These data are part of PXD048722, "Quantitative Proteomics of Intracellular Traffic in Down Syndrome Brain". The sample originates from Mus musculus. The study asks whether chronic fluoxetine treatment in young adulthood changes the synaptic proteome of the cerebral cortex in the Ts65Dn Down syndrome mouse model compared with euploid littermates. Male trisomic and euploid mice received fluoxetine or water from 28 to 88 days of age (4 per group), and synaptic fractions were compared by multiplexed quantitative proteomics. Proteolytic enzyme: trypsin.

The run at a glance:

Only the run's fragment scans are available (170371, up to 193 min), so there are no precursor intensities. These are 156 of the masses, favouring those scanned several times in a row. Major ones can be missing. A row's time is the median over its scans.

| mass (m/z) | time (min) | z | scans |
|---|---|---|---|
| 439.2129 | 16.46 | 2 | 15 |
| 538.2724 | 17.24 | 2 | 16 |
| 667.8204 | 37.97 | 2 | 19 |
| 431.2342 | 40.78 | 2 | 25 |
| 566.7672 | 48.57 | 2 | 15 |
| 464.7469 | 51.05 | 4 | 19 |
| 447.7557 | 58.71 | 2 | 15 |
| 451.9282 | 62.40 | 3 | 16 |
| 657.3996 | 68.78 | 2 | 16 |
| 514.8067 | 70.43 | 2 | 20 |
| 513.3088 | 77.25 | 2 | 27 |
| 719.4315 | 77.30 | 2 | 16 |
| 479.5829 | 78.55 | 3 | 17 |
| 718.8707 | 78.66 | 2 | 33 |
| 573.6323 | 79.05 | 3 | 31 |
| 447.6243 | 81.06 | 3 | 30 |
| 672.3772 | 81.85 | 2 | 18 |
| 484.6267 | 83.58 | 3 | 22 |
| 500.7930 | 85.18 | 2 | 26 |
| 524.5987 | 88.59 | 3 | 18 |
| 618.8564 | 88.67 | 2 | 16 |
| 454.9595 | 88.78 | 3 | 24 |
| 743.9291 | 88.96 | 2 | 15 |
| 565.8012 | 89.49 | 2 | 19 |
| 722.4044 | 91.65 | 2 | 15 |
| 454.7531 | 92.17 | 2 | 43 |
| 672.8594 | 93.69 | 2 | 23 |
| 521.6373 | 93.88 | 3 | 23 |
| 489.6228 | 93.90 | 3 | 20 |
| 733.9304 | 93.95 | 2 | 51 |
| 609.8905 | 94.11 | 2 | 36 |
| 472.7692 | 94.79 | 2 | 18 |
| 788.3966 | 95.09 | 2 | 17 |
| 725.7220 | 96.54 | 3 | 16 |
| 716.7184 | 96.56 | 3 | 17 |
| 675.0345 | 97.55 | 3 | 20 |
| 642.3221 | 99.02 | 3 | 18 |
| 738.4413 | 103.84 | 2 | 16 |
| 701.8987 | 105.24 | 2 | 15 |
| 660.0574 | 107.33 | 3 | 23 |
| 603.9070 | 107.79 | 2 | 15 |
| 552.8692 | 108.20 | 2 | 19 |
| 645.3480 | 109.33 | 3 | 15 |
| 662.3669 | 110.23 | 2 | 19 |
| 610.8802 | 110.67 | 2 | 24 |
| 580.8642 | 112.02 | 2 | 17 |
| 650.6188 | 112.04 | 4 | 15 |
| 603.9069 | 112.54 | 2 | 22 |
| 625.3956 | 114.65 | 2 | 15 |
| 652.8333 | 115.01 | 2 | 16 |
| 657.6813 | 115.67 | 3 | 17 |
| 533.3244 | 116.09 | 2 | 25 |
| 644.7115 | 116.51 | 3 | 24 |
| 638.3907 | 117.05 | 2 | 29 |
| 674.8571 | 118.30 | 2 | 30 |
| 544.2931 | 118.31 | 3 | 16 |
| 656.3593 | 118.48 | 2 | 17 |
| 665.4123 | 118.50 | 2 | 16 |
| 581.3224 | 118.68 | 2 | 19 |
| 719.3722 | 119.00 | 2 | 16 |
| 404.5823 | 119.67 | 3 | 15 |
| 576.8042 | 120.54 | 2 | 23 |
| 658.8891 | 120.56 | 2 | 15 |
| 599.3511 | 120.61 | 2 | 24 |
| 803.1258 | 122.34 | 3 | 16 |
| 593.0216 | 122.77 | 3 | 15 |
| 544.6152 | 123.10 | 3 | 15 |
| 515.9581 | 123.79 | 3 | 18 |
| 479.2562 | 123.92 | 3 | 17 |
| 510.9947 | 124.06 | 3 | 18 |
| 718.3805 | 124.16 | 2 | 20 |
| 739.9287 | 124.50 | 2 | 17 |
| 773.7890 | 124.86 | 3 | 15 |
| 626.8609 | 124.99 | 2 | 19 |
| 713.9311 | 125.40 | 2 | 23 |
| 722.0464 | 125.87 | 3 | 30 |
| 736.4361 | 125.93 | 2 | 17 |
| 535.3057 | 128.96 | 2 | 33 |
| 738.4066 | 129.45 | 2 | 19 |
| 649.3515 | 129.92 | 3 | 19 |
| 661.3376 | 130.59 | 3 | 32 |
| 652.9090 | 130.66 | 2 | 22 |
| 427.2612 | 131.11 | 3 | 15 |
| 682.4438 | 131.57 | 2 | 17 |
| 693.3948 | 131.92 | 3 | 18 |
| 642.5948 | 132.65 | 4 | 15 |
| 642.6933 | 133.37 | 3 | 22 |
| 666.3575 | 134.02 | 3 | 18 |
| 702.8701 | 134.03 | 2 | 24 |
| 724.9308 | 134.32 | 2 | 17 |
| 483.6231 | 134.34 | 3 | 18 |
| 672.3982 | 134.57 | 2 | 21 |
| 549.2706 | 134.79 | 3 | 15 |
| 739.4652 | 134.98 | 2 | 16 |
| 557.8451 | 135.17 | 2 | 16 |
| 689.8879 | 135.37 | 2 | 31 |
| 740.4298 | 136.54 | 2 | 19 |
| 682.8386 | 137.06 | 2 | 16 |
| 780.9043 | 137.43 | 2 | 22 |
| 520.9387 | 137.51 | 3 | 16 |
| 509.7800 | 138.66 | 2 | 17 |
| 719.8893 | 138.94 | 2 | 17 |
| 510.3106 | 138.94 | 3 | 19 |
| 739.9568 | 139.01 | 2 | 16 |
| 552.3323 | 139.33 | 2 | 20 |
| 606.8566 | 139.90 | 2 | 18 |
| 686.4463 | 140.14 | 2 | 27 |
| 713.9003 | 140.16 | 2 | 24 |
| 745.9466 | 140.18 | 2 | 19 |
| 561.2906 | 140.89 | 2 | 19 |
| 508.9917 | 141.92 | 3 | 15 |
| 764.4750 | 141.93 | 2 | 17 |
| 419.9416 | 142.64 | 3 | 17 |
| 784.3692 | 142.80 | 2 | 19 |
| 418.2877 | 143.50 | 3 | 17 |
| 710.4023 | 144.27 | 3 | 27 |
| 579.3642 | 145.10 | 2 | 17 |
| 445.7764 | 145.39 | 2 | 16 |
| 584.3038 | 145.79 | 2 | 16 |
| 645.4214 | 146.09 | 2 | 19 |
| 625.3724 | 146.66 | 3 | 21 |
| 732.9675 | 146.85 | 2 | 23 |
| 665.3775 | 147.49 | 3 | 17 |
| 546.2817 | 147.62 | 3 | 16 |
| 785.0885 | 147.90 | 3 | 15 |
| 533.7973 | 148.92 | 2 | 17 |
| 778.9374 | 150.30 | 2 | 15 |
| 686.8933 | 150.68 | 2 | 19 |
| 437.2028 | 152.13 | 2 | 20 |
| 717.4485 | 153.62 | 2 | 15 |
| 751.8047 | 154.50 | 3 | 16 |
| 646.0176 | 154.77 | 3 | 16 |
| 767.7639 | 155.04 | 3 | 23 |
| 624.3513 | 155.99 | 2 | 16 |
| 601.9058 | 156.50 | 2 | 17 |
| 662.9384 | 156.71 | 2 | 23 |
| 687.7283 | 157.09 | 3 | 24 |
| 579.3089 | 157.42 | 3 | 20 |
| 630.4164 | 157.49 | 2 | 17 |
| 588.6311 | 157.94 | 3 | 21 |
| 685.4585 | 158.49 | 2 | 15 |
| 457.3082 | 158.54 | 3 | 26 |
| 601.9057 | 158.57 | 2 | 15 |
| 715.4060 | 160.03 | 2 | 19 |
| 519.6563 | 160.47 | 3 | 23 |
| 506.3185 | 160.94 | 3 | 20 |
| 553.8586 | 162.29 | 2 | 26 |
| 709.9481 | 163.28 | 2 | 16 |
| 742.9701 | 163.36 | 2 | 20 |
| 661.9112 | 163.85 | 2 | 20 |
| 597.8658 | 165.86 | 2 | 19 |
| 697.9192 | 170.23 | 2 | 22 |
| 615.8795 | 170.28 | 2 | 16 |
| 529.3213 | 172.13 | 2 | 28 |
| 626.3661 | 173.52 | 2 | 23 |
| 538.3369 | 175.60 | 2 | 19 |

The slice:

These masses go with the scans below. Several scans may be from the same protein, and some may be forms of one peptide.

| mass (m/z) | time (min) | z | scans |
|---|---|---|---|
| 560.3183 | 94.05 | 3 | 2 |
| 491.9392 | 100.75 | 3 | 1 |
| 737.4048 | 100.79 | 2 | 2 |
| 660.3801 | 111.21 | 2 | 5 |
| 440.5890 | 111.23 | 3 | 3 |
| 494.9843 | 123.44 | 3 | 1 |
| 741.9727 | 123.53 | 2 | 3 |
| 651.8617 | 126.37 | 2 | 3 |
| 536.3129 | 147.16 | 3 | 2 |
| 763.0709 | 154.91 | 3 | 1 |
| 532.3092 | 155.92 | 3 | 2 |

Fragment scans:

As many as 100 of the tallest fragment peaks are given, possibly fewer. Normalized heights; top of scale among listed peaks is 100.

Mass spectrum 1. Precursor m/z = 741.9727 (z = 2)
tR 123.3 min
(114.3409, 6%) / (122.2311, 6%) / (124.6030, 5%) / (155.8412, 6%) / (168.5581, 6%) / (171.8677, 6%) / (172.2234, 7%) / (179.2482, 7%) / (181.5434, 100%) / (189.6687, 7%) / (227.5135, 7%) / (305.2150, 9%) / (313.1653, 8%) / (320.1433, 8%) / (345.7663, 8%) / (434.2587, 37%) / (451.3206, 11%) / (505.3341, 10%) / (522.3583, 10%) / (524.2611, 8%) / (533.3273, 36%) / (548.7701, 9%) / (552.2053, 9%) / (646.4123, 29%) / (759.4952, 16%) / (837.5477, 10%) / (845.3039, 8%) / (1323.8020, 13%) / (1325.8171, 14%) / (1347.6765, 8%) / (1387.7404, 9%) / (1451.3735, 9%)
Fragment ions: {"305.2150": "cleaved tag", "434.2587": "b1", "451.3206": "y1", "505.3341": "a2", "522.3583": "y2", "533.3273": "b2", "646.4123": "b3", "759.4952": "b4", "837.5477": "y5"}
Potential peptides:
  [TMTpro]-EVLLTTAK[TMTpro]	0.99

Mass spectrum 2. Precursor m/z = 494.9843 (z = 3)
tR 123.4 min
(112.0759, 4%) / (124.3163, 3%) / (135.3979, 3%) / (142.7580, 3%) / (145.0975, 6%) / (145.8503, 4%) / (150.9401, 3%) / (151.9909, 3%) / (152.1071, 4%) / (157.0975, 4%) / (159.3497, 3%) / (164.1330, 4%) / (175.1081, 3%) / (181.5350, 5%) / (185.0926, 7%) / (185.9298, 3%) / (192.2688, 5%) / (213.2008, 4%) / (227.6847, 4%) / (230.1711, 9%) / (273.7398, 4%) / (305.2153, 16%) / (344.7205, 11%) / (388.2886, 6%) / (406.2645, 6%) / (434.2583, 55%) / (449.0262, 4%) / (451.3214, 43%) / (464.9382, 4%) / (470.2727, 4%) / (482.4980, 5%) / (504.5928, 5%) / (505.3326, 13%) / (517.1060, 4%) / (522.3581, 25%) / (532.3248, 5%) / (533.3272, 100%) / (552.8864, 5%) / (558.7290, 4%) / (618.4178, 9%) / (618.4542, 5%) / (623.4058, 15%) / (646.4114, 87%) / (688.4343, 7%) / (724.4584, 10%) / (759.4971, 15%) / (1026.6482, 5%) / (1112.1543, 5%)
The same neutral mass as scan 1, in a different charge state and at about the same time. Recurring here: scan 1's b1, b2, b3, b4, y1 and y2.
Fragment ions: {"305.2153": "cleaved tag", "406.2645": "a1", "434.2583": "b1", "451.3214": "y1", "505.3326": "a2", "522.3581": "y2", "533.3272": "b2", "618.4178": "a3", "623.4058": "y3", "646.4114": "b3", "724.4584": "y4", "759.4971": "b4"}
Potential peptides:
  [TMTpro]-EVLLTTAK[TMTpro]	0.99

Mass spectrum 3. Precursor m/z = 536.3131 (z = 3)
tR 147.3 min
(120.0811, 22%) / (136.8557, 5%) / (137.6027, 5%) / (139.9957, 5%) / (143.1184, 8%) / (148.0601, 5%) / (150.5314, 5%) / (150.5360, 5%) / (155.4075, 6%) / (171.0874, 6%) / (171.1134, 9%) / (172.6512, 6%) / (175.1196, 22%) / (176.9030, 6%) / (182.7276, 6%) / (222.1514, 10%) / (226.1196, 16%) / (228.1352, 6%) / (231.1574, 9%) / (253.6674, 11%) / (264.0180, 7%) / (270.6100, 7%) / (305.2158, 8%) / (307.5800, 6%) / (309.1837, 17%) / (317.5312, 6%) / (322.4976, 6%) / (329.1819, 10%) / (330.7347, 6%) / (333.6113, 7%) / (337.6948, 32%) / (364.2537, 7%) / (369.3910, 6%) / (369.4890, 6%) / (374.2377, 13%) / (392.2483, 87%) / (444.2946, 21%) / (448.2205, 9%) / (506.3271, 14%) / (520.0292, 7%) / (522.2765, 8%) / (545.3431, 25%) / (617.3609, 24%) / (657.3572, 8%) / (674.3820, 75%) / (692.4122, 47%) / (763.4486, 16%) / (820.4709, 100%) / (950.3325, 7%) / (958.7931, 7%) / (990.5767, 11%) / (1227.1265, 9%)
Fragment ions: {"120.0811": "Imm-F", "143.1184": "GL-CO internal", "171.1134": "GL internal", "175.1196": "y1", "226.1196": "PQ internal", "228.1352": "GLG internal", "305.2158": "cleaved tag", "364.2537": "a1", "392.2483": "b1", "444.2946": "y4", "545.3431": "y5", "617.3609": "b3", "657.3572": "b4-NH3", "674.3820": "b4", "692.4122": "y6", "763.4486": "y7", "820.4709": "y8", "990.5767": "y10"}
Potential peptides:
  [TMTpro]-SPQGLGAFTAVVR	0.99

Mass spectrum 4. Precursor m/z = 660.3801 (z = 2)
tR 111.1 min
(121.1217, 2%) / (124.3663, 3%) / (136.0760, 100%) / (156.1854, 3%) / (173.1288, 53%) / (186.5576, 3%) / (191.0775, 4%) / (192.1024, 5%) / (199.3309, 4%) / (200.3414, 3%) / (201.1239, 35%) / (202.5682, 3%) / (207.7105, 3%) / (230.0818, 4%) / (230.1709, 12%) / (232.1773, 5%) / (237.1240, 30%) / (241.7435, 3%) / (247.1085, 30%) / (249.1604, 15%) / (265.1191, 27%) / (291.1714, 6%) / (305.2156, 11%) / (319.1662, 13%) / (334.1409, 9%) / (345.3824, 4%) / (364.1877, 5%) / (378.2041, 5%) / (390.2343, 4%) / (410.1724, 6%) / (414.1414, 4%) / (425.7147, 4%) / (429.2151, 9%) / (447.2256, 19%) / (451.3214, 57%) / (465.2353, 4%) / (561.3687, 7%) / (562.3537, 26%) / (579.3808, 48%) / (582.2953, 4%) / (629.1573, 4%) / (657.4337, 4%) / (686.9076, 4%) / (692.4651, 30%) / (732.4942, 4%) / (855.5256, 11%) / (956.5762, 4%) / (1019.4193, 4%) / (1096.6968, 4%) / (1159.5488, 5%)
Fragment ions: {"136.0760": "Imm-Y", "173.1288": "a2", "201.1239": "b2", "237.1240": "YT-CO internal", "247.1085": "YT-H2O internal", "265.1191": "YT internal", "305.2156": "cleaved tag", "364.1877": "b3", "378.2041": "LYT internal", "447.2256": "b4-H2O", "451.3214": "y1", "465.2353": "b4", "561.3687": "y2-H2O", "562.3537": "y2-NH3", "579.3808": "y2", "692.4651": "y3", "855.5256": "y4", "956.5762": "y5"}
Potential peptides:
  SLYTYIQK[TMTpro]	0.99

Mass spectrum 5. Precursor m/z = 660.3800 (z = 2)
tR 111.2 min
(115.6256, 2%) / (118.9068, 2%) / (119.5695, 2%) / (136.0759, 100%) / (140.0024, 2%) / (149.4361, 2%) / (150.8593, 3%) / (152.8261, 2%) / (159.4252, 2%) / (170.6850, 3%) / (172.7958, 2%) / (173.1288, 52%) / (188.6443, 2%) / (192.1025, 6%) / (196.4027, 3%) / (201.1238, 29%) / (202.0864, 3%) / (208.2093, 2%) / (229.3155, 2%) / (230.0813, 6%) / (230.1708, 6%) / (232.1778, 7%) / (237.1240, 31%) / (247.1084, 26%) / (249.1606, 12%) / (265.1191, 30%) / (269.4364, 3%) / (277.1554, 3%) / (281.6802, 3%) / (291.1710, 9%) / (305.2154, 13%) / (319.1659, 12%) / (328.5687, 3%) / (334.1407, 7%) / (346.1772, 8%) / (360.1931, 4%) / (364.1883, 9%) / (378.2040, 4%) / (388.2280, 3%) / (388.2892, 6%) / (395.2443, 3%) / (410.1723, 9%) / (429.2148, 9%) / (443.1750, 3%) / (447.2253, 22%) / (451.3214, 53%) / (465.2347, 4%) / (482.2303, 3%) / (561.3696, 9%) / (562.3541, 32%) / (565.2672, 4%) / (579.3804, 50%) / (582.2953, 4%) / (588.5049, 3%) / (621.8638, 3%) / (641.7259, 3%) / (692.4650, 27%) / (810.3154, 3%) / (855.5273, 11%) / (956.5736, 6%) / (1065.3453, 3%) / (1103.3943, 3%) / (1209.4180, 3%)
The same precursor as scan 4 and at about the same time. Shared peaks include scan 4's b2, b3, b4, y1, y2, y3, y4 and y5.
Fragment ions: {"136.0759": "Imm-Y", "173.1288": "a2", "201.1238": "b2", "237.1240": "YT-CO internal", "247.1084": "YT-H2O internal", "249.1606": "LY-CO internal", "265.1191": "YT internal", "277.1554": "LY internal", "305.2154": "cleaved tag", "346.1772": "b3-H2O", "360.1931": "LYT-H2O internal", "364.1883": "b3", "378.2040": "LYT internal", "447.2253": "b4-H2O", "451.3214": "y1", "465.2347": "b4", "561.3696": "y2-H2O", "562.3541": "y2-NH3", "579.3804": "y2", "692.4650": "y3", "855.5273": "y4", "956.5736": "y5"}
Potential peptides:
  SLYTYIQK[TMTpro]	0.99

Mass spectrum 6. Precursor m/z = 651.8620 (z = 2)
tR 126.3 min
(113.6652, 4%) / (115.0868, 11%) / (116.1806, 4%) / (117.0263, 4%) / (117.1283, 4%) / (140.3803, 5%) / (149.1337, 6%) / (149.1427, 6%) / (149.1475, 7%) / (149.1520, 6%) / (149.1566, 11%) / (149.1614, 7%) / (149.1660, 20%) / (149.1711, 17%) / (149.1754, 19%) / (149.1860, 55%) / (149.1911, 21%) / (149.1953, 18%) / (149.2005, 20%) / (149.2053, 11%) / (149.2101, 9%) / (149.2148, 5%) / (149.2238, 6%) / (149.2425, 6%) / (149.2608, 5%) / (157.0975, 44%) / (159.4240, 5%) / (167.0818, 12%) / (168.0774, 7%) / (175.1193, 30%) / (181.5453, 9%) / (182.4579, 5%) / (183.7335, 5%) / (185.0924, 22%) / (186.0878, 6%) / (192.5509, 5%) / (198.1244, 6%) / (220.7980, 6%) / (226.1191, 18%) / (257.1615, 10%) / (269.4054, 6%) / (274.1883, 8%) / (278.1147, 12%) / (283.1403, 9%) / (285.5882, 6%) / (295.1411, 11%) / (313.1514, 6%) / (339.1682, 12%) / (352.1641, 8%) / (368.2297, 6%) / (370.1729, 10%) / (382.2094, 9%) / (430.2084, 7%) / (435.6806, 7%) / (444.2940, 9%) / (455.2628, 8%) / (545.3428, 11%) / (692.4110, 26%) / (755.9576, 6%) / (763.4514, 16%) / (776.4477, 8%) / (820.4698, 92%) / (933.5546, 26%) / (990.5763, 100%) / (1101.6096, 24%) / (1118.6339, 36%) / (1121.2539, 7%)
Relative to scan 3, the neutral mass is about 304.21 Da lighter. Recurring here: that scan's y1, y4, y5, y6, y7, y8 and y10. Moved by the same mass: that scan's b3 to 313.1514, b4 to 370.1729.
Fragment ions: {"157.0975": "a2", "167.0818": "b2-H2O", "175.1193": "y1", "185.0924": "b2", "186.0878": "QG internal", "198.1244": "PQ-CO internal", "226.1191": "PQ internal", "257.1615": "y2-NH3", "274.1883": "y2", "283.1403": "PQG internal", "295.1411": "b3-H2O", "313.1514": "b3", "352.1641": "b4-H2O", "370.1729": "b4", "444.2940": "y4", "545.3428": "y5", "692.4110": "y6", "763.4514": "y7", "820.4698": "y8", "933.5546": "y9", "990.5763": "y10", "1101.6096": "y11-NH3", "1118.6339": "y11"}
Potential peptides:
  SPQGLGAFTAVVR	0.99

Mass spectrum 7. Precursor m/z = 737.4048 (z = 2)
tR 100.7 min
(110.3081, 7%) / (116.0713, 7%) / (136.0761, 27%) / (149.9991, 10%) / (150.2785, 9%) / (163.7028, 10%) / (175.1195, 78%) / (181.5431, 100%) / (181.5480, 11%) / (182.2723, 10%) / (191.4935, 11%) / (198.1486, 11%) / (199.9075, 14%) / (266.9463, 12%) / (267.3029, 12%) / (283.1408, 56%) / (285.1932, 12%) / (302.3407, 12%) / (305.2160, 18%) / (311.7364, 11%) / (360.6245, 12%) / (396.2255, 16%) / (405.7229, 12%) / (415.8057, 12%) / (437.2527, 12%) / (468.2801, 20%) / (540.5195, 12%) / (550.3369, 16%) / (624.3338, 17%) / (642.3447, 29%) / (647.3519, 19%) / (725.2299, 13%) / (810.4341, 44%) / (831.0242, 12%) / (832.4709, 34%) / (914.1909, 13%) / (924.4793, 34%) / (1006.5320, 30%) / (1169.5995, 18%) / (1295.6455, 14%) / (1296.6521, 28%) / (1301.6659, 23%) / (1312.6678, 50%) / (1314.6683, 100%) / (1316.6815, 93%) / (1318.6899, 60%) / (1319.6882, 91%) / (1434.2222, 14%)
Fragment ions: {"136.0761": "Imm-Y", "175.1195": "y1", "283.1408": "PAN internal", "305.2160": "cleaved tag", "396.2255": "PANL internal", "437.2527": "y3", "468.2801": "b1", "550.3369": "y4", "624.3338": "b3-H2O", "642.3447": "b3", "647.3519": "y5-NH3", "810.4341": "b5", "832.4709": "y7", "924.4793": "b6", "1006.5320": "y9"}
Potential peptides:
  [TMTpro]-YSSPANLYVR	0.99

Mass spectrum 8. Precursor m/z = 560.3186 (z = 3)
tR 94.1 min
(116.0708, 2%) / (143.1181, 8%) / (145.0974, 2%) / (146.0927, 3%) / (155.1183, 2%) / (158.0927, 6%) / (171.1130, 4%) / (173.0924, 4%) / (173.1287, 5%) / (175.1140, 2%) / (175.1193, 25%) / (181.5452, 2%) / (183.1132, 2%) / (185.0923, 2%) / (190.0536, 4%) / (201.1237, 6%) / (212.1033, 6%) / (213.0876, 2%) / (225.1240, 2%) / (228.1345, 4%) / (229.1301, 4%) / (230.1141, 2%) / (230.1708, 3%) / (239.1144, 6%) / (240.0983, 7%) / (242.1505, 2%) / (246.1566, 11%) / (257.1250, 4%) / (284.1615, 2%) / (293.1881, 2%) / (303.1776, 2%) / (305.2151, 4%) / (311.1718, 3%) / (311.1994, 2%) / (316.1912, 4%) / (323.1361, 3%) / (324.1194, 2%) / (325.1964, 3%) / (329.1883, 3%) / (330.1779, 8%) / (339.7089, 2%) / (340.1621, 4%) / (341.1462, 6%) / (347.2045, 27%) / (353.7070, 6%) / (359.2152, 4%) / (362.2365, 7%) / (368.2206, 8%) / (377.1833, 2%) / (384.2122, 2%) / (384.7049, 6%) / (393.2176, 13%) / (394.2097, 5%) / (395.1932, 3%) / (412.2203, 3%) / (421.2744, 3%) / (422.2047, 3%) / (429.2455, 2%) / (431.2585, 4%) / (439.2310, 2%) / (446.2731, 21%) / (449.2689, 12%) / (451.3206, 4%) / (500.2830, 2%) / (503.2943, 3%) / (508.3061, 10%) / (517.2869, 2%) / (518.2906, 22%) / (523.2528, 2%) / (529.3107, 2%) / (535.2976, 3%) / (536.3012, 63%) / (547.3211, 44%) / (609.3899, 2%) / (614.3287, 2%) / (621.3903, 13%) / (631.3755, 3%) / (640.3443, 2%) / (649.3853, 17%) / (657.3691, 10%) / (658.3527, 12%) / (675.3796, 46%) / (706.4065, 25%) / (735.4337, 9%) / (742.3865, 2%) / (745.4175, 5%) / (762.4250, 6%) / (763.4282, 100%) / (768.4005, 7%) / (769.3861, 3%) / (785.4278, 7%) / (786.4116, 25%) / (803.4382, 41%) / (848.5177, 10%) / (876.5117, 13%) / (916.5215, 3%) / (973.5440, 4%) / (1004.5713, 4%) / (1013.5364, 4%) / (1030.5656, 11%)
Fragment ions: {"143.1181": "LG-CO internal", "145.0974": "TA-CO internal", "158.0927": "y1-NH3", "171.1130": "LG internal", "173.0924": "TA internal", "173.1287": "SL-CO internal", "175.1193": "y1", "183.1132": "SL-H2O internal", "201.1237": "SL internal", "212.1033": "QT-H2O internal", "228.1345": "LGG internal", "229.1301": "y2-NH3", "230.1141": "QT internal", "242.1505": "LQ internal", "246.1566": "y2", "257.1250": "QQ internal", "305.2151": "cleaved tag", "330.1779": "y3-NH3", "347.2045": "y3", "362.2365": "b1", "393.2176": "y7-H2O^2", "421.2744": "a2", "429.2455": "y4-NH3", "431.2585": "b2-H2O", "446.2731": "y4", "449.2689": "b2", "508.3061": "a3", "518.2906": "b3-H2O", "529.3107": "y5-H2O", "536.3012": "b3", "547.3211": "y5", "621.3903": "a4", "631.3755": "b4-H2O", "649.3853": "b4", "657.3691": "y6-H2O", "658.3527": "y6-NH3", "675.3796": "y6", "706.4065": "b5", "735.4337": "a6", "745.4175": "b6-H2O", "763.4282": "b6", "785.4278": "y7-H2O", "786.4116": "y7-NH3", "803.4382": "y7", "848.5177": "a7", "876.5117": "b7", "916.5215": "y8", "973.5440": "y9", "1004.5713": "b8", "1013.5364": "y10-NH3", "1030.5656": "y10"}
Potential peptides:
  [TMTpro]-GSSLGGLQQTVTAR	0.99

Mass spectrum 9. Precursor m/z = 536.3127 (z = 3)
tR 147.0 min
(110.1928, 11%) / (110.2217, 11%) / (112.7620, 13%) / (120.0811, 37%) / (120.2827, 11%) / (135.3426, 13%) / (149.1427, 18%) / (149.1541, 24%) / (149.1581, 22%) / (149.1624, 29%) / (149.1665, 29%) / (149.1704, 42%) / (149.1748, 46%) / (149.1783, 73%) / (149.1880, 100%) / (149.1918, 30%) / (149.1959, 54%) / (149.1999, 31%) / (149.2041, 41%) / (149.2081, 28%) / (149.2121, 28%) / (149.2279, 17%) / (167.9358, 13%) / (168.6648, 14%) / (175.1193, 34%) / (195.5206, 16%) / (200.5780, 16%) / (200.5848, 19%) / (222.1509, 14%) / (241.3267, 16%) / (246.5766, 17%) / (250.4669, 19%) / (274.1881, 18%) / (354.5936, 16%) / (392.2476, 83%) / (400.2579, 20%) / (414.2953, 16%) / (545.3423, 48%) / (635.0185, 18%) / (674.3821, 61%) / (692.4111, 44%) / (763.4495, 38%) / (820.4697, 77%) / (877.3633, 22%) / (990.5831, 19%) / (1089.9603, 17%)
The same precursor as scan 3 and at about the same time. Shared peaks include scan 3's b1, b4, y1, y5, y6, y7, y8 and y10.
Fragment ions: {"120.0811": "Imm-F", "175.1193": "y1", "274.1881": "y2", "392.2476": "b1", "545.3423": "y5", "674.3821": "b4", "692.4111": "y6", "763.4495": "y7", "820.4697": "y8", "990.5831": "y10"}
Potential peptides:
  [TMTpro]-SPQGLGAFTAVVR	0.99

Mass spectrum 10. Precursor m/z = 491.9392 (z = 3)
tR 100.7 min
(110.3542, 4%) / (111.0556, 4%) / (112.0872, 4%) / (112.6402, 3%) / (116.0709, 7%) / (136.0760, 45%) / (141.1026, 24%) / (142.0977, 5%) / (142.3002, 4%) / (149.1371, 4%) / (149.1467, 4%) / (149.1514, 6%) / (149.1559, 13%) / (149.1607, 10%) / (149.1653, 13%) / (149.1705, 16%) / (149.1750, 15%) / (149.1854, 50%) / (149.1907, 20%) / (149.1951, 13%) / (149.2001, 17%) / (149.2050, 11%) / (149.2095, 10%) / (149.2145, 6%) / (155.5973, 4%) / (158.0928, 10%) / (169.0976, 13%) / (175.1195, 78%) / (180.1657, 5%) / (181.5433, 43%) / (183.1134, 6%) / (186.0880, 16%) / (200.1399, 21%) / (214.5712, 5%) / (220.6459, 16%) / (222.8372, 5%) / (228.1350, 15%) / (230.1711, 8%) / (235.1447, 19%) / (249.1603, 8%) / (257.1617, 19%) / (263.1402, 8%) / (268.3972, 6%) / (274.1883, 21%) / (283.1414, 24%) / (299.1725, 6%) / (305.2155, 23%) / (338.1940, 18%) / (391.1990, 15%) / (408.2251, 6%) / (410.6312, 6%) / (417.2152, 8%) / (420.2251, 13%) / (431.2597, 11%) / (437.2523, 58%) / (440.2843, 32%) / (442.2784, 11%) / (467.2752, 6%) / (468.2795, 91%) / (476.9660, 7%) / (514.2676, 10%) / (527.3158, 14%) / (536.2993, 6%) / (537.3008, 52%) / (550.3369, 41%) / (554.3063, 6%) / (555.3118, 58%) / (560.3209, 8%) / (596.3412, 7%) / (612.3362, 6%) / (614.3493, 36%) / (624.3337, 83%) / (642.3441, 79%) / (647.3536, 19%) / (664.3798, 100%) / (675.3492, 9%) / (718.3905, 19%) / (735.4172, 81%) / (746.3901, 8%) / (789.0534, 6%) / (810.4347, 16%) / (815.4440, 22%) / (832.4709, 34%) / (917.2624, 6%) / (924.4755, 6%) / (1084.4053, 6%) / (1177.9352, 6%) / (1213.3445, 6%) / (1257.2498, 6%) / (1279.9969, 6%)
Same neutral mass as scan 7, in a different charge state and at about the same time. Recurring here: scan 7's b1, b3, b5, b6, y1, y3, y4 and y7.
Fragment ions: {"112.0872": "Imm-R-NH3", "136.0760": "Imm-Y", "141.1026": "PA-CO internal", "158.0928": "y1-NH3", "169.0976": "PA internal", "175.1195": "y1", "186.0880": "AN internal", "200.1399": "NL-CO internal", "228.1350": "NL internal", "235.1447": "YV-CO internal", "257.1617": "y2-NH3", "263.1402": "YV internal", "274.1883": "y2", "283.1414": "PAN internal", "299.1725": "ANL internal", "305.2155": "cleaved tag", "391.1990": "NLY internal", "408.2251": "y7-NH3^2", "420.2251": "y3-NH3", "437.2523": "y3", "440.2843": "a1", "468.2795": "b1", "527.3158": "a2", "537.3008": "b2-H2O", "550.3369": "y4", "555.3118": "b2", "614.3493": "a3", "624.3337": "b3-H2O", "642.3441": "b3", "647.3536": "y5-NH3", "664.3798": "y5", "718.3905": "y6-NH3", "735.4172": "y6", "810.4347": "b5", "815.4440": "y7-NH3", "832.4709": "y7", "924.4755": "b6"}
Potential peptides:
  [TMTpro]-YSSPANLYVR	0.99

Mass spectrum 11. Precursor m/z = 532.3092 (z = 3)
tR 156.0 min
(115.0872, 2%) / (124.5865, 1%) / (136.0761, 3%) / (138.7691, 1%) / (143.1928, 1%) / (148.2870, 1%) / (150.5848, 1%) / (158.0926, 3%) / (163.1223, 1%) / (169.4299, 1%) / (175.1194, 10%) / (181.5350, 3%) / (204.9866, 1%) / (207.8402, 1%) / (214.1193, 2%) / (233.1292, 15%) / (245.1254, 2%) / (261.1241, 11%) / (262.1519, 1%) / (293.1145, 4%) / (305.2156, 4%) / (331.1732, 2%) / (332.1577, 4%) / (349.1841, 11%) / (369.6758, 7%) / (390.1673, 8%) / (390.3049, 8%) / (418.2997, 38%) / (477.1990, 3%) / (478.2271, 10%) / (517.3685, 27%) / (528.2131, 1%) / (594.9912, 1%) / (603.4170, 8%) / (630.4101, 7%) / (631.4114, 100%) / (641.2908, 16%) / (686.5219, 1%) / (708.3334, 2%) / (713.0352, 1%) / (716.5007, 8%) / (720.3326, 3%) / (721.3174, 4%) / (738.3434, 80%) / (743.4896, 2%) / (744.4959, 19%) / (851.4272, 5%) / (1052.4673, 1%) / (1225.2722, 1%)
Fragment ions: {"136.0761": "Imm-Y", "158.0926": "y1-NH3", "175.1194": "y1", "214.1193": "VN internal", "233.1292": "PY-CO internal", "245.1254": "y2-NH3", "261.1241": "PY internal", "262.1519": "y2", "293.1145": "YE internal", "305.2156": "cleaved tag", "331.1732": "y3-H2O", "332.1577": "y3-NH3", "349.1841": "y3", "369.6758": "y6^2", "390.1673": "PYE internal", "390.3049": "a1", "418.2997": "b1", "477.1990": "PYES internal", "478.2271": "y4", "517.3685": "b2", "603.4170": "a3", "631.4114": "b3", "641.2908": "y5", "716.5007": "a4", "720.3326": "y6-H2O", "721.3174": "y6-NH3", "738.3434": "y6", "744.4959": "b4", "851.4272": "y7"}
Potential peptides:
  [TMTpro]-LVNILPYESSR	0.99

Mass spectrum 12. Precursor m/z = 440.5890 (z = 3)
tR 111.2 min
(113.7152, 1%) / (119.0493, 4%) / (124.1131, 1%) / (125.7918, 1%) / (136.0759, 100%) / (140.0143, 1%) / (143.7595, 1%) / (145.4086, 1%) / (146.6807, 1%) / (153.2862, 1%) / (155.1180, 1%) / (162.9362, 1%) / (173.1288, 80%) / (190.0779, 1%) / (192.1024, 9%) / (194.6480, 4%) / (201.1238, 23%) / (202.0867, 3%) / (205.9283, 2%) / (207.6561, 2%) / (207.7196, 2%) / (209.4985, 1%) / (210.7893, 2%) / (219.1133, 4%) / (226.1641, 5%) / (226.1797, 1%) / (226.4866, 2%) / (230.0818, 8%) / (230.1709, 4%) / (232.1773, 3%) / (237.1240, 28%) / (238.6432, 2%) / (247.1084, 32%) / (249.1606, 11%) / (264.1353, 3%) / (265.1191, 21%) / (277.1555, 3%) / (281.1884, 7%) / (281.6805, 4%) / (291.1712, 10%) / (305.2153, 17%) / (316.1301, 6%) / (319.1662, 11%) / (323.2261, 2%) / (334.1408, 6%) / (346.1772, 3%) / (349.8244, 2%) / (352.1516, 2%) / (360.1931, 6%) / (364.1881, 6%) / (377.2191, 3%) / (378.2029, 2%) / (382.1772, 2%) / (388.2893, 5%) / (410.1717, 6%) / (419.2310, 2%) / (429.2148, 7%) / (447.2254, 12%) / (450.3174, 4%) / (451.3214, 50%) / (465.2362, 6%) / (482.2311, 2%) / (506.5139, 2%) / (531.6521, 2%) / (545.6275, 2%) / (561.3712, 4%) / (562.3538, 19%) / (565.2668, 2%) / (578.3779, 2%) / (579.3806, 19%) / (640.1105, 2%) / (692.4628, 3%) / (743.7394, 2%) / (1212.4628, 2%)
The same neutral mass as scan 5, at another charge and at about the same time. Shared peaks include scan 5's b2, b3, b4, y1, y2 and y3.
Fragment ions: {"136.0759": "Imm-Y", "173.1288": "a2", "201.1238": "b2", "226.1641": "y1^2", "237.1240": "YT-CO internal", "247.1084": "YT-H2O internal", "249.1606": "LY-CO internal", "265.1191": "YT internal", "277.1555": "LY internal", "281.6805": "y2-NH3^2", "305.2153": "cleaved tag", "346.1772": "b3-H2O", "360.1931": "LYT-H2O internal", "364.1881": "b3", "378.2029": "LYT internal", "447.2254": "b4-H2O", "451.3214": "y1", "465.2362": "b4", "561.3712": "y2-H2O", "562.3538": "y2-NH3", "579.3806": "y2", "692.4628": "y3"}
Potential peptides:
  SLYTYIQK[TMTpro]	0.99

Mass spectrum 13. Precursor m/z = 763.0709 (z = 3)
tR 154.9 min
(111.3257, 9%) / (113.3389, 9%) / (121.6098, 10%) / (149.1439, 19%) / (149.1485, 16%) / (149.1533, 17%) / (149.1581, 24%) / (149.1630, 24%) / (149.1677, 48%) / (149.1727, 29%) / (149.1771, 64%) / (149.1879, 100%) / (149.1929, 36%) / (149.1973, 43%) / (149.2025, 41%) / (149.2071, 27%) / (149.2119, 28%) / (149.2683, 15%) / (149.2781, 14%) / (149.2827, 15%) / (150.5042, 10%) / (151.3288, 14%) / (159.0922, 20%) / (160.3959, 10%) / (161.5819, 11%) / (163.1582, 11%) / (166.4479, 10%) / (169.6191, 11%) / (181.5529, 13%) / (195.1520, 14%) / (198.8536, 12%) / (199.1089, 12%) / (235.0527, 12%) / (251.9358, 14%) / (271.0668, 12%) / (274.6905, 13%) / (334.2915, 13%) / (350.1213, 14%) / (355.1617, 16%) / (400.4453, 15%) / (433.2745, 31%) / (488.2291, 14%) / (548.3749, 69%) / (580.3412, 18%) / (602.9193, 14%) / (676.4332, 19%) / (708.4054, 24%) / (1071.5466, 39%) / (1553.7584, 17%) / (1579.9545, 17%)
Fragment ions: {"159.0922": "Imm-W", "274.6905": "y2^2", "355.1617": "PEQ internal", "433.2745": "b1", "548.3749": "y2", "580.3412": "b2", "676.4332": "y4", "708.4054": "b3", "1071.5466": "b6"}
Potential peptides:
  [TMTpro]-QFQFTDWPEQGAPK[TMTpro]	0.90

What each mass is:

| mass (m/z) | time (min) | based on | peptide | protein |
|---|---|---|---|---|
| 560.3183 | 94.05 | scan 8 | [TMTpro]-GSSLGGLQQTVTAR | Ptprs |
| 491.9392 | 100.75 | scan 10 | [TMTpro]-YSSPANLYVR | Ptprs |
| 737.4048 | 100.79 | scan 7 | [TMTpro]-YSSPANLYVR | Ptprs |
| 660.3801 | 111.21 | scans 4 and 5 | SLYTYIQK[TMTpro] | Ptprs |
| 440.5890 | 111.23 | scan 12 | SLYTYIQK[TMTpro] | Ptprs |
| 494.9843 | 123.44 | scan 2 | [TMTpro]-EVLLTTAK[TMTpro] | Dgkz |
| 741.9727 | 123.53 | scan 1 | [TMTpro]-EVLLTTAK[TMTpro] | Dgkz |
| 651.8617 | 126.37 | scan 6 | SPQGLGAFTAVVR | Ptprs |
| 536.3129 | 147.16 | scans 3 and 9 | [TMTpro]-SPQGLGAFTAVVR | Ptprs |
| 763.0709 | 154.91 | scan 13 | [TMTpro]-QFQFTDWPEQGAPK[TMTpro] | Ptprs |
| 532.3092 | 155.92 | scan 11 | [TMTpro]-LVNILPYESSR | Ptprs |

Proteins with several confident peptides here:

- Scans 3, 4, 5, 6, 7, 8, 9, 10, 11, 12 and 13: 6 peptides of Receptor-type tyrosine-protein phosphatase S (Ptprs, B0V2N1). These scans cover residues 217-226, 585-597, 1078-1091, 1619-1626, 1670-1680 and 1797-1810 of its 1907 residues.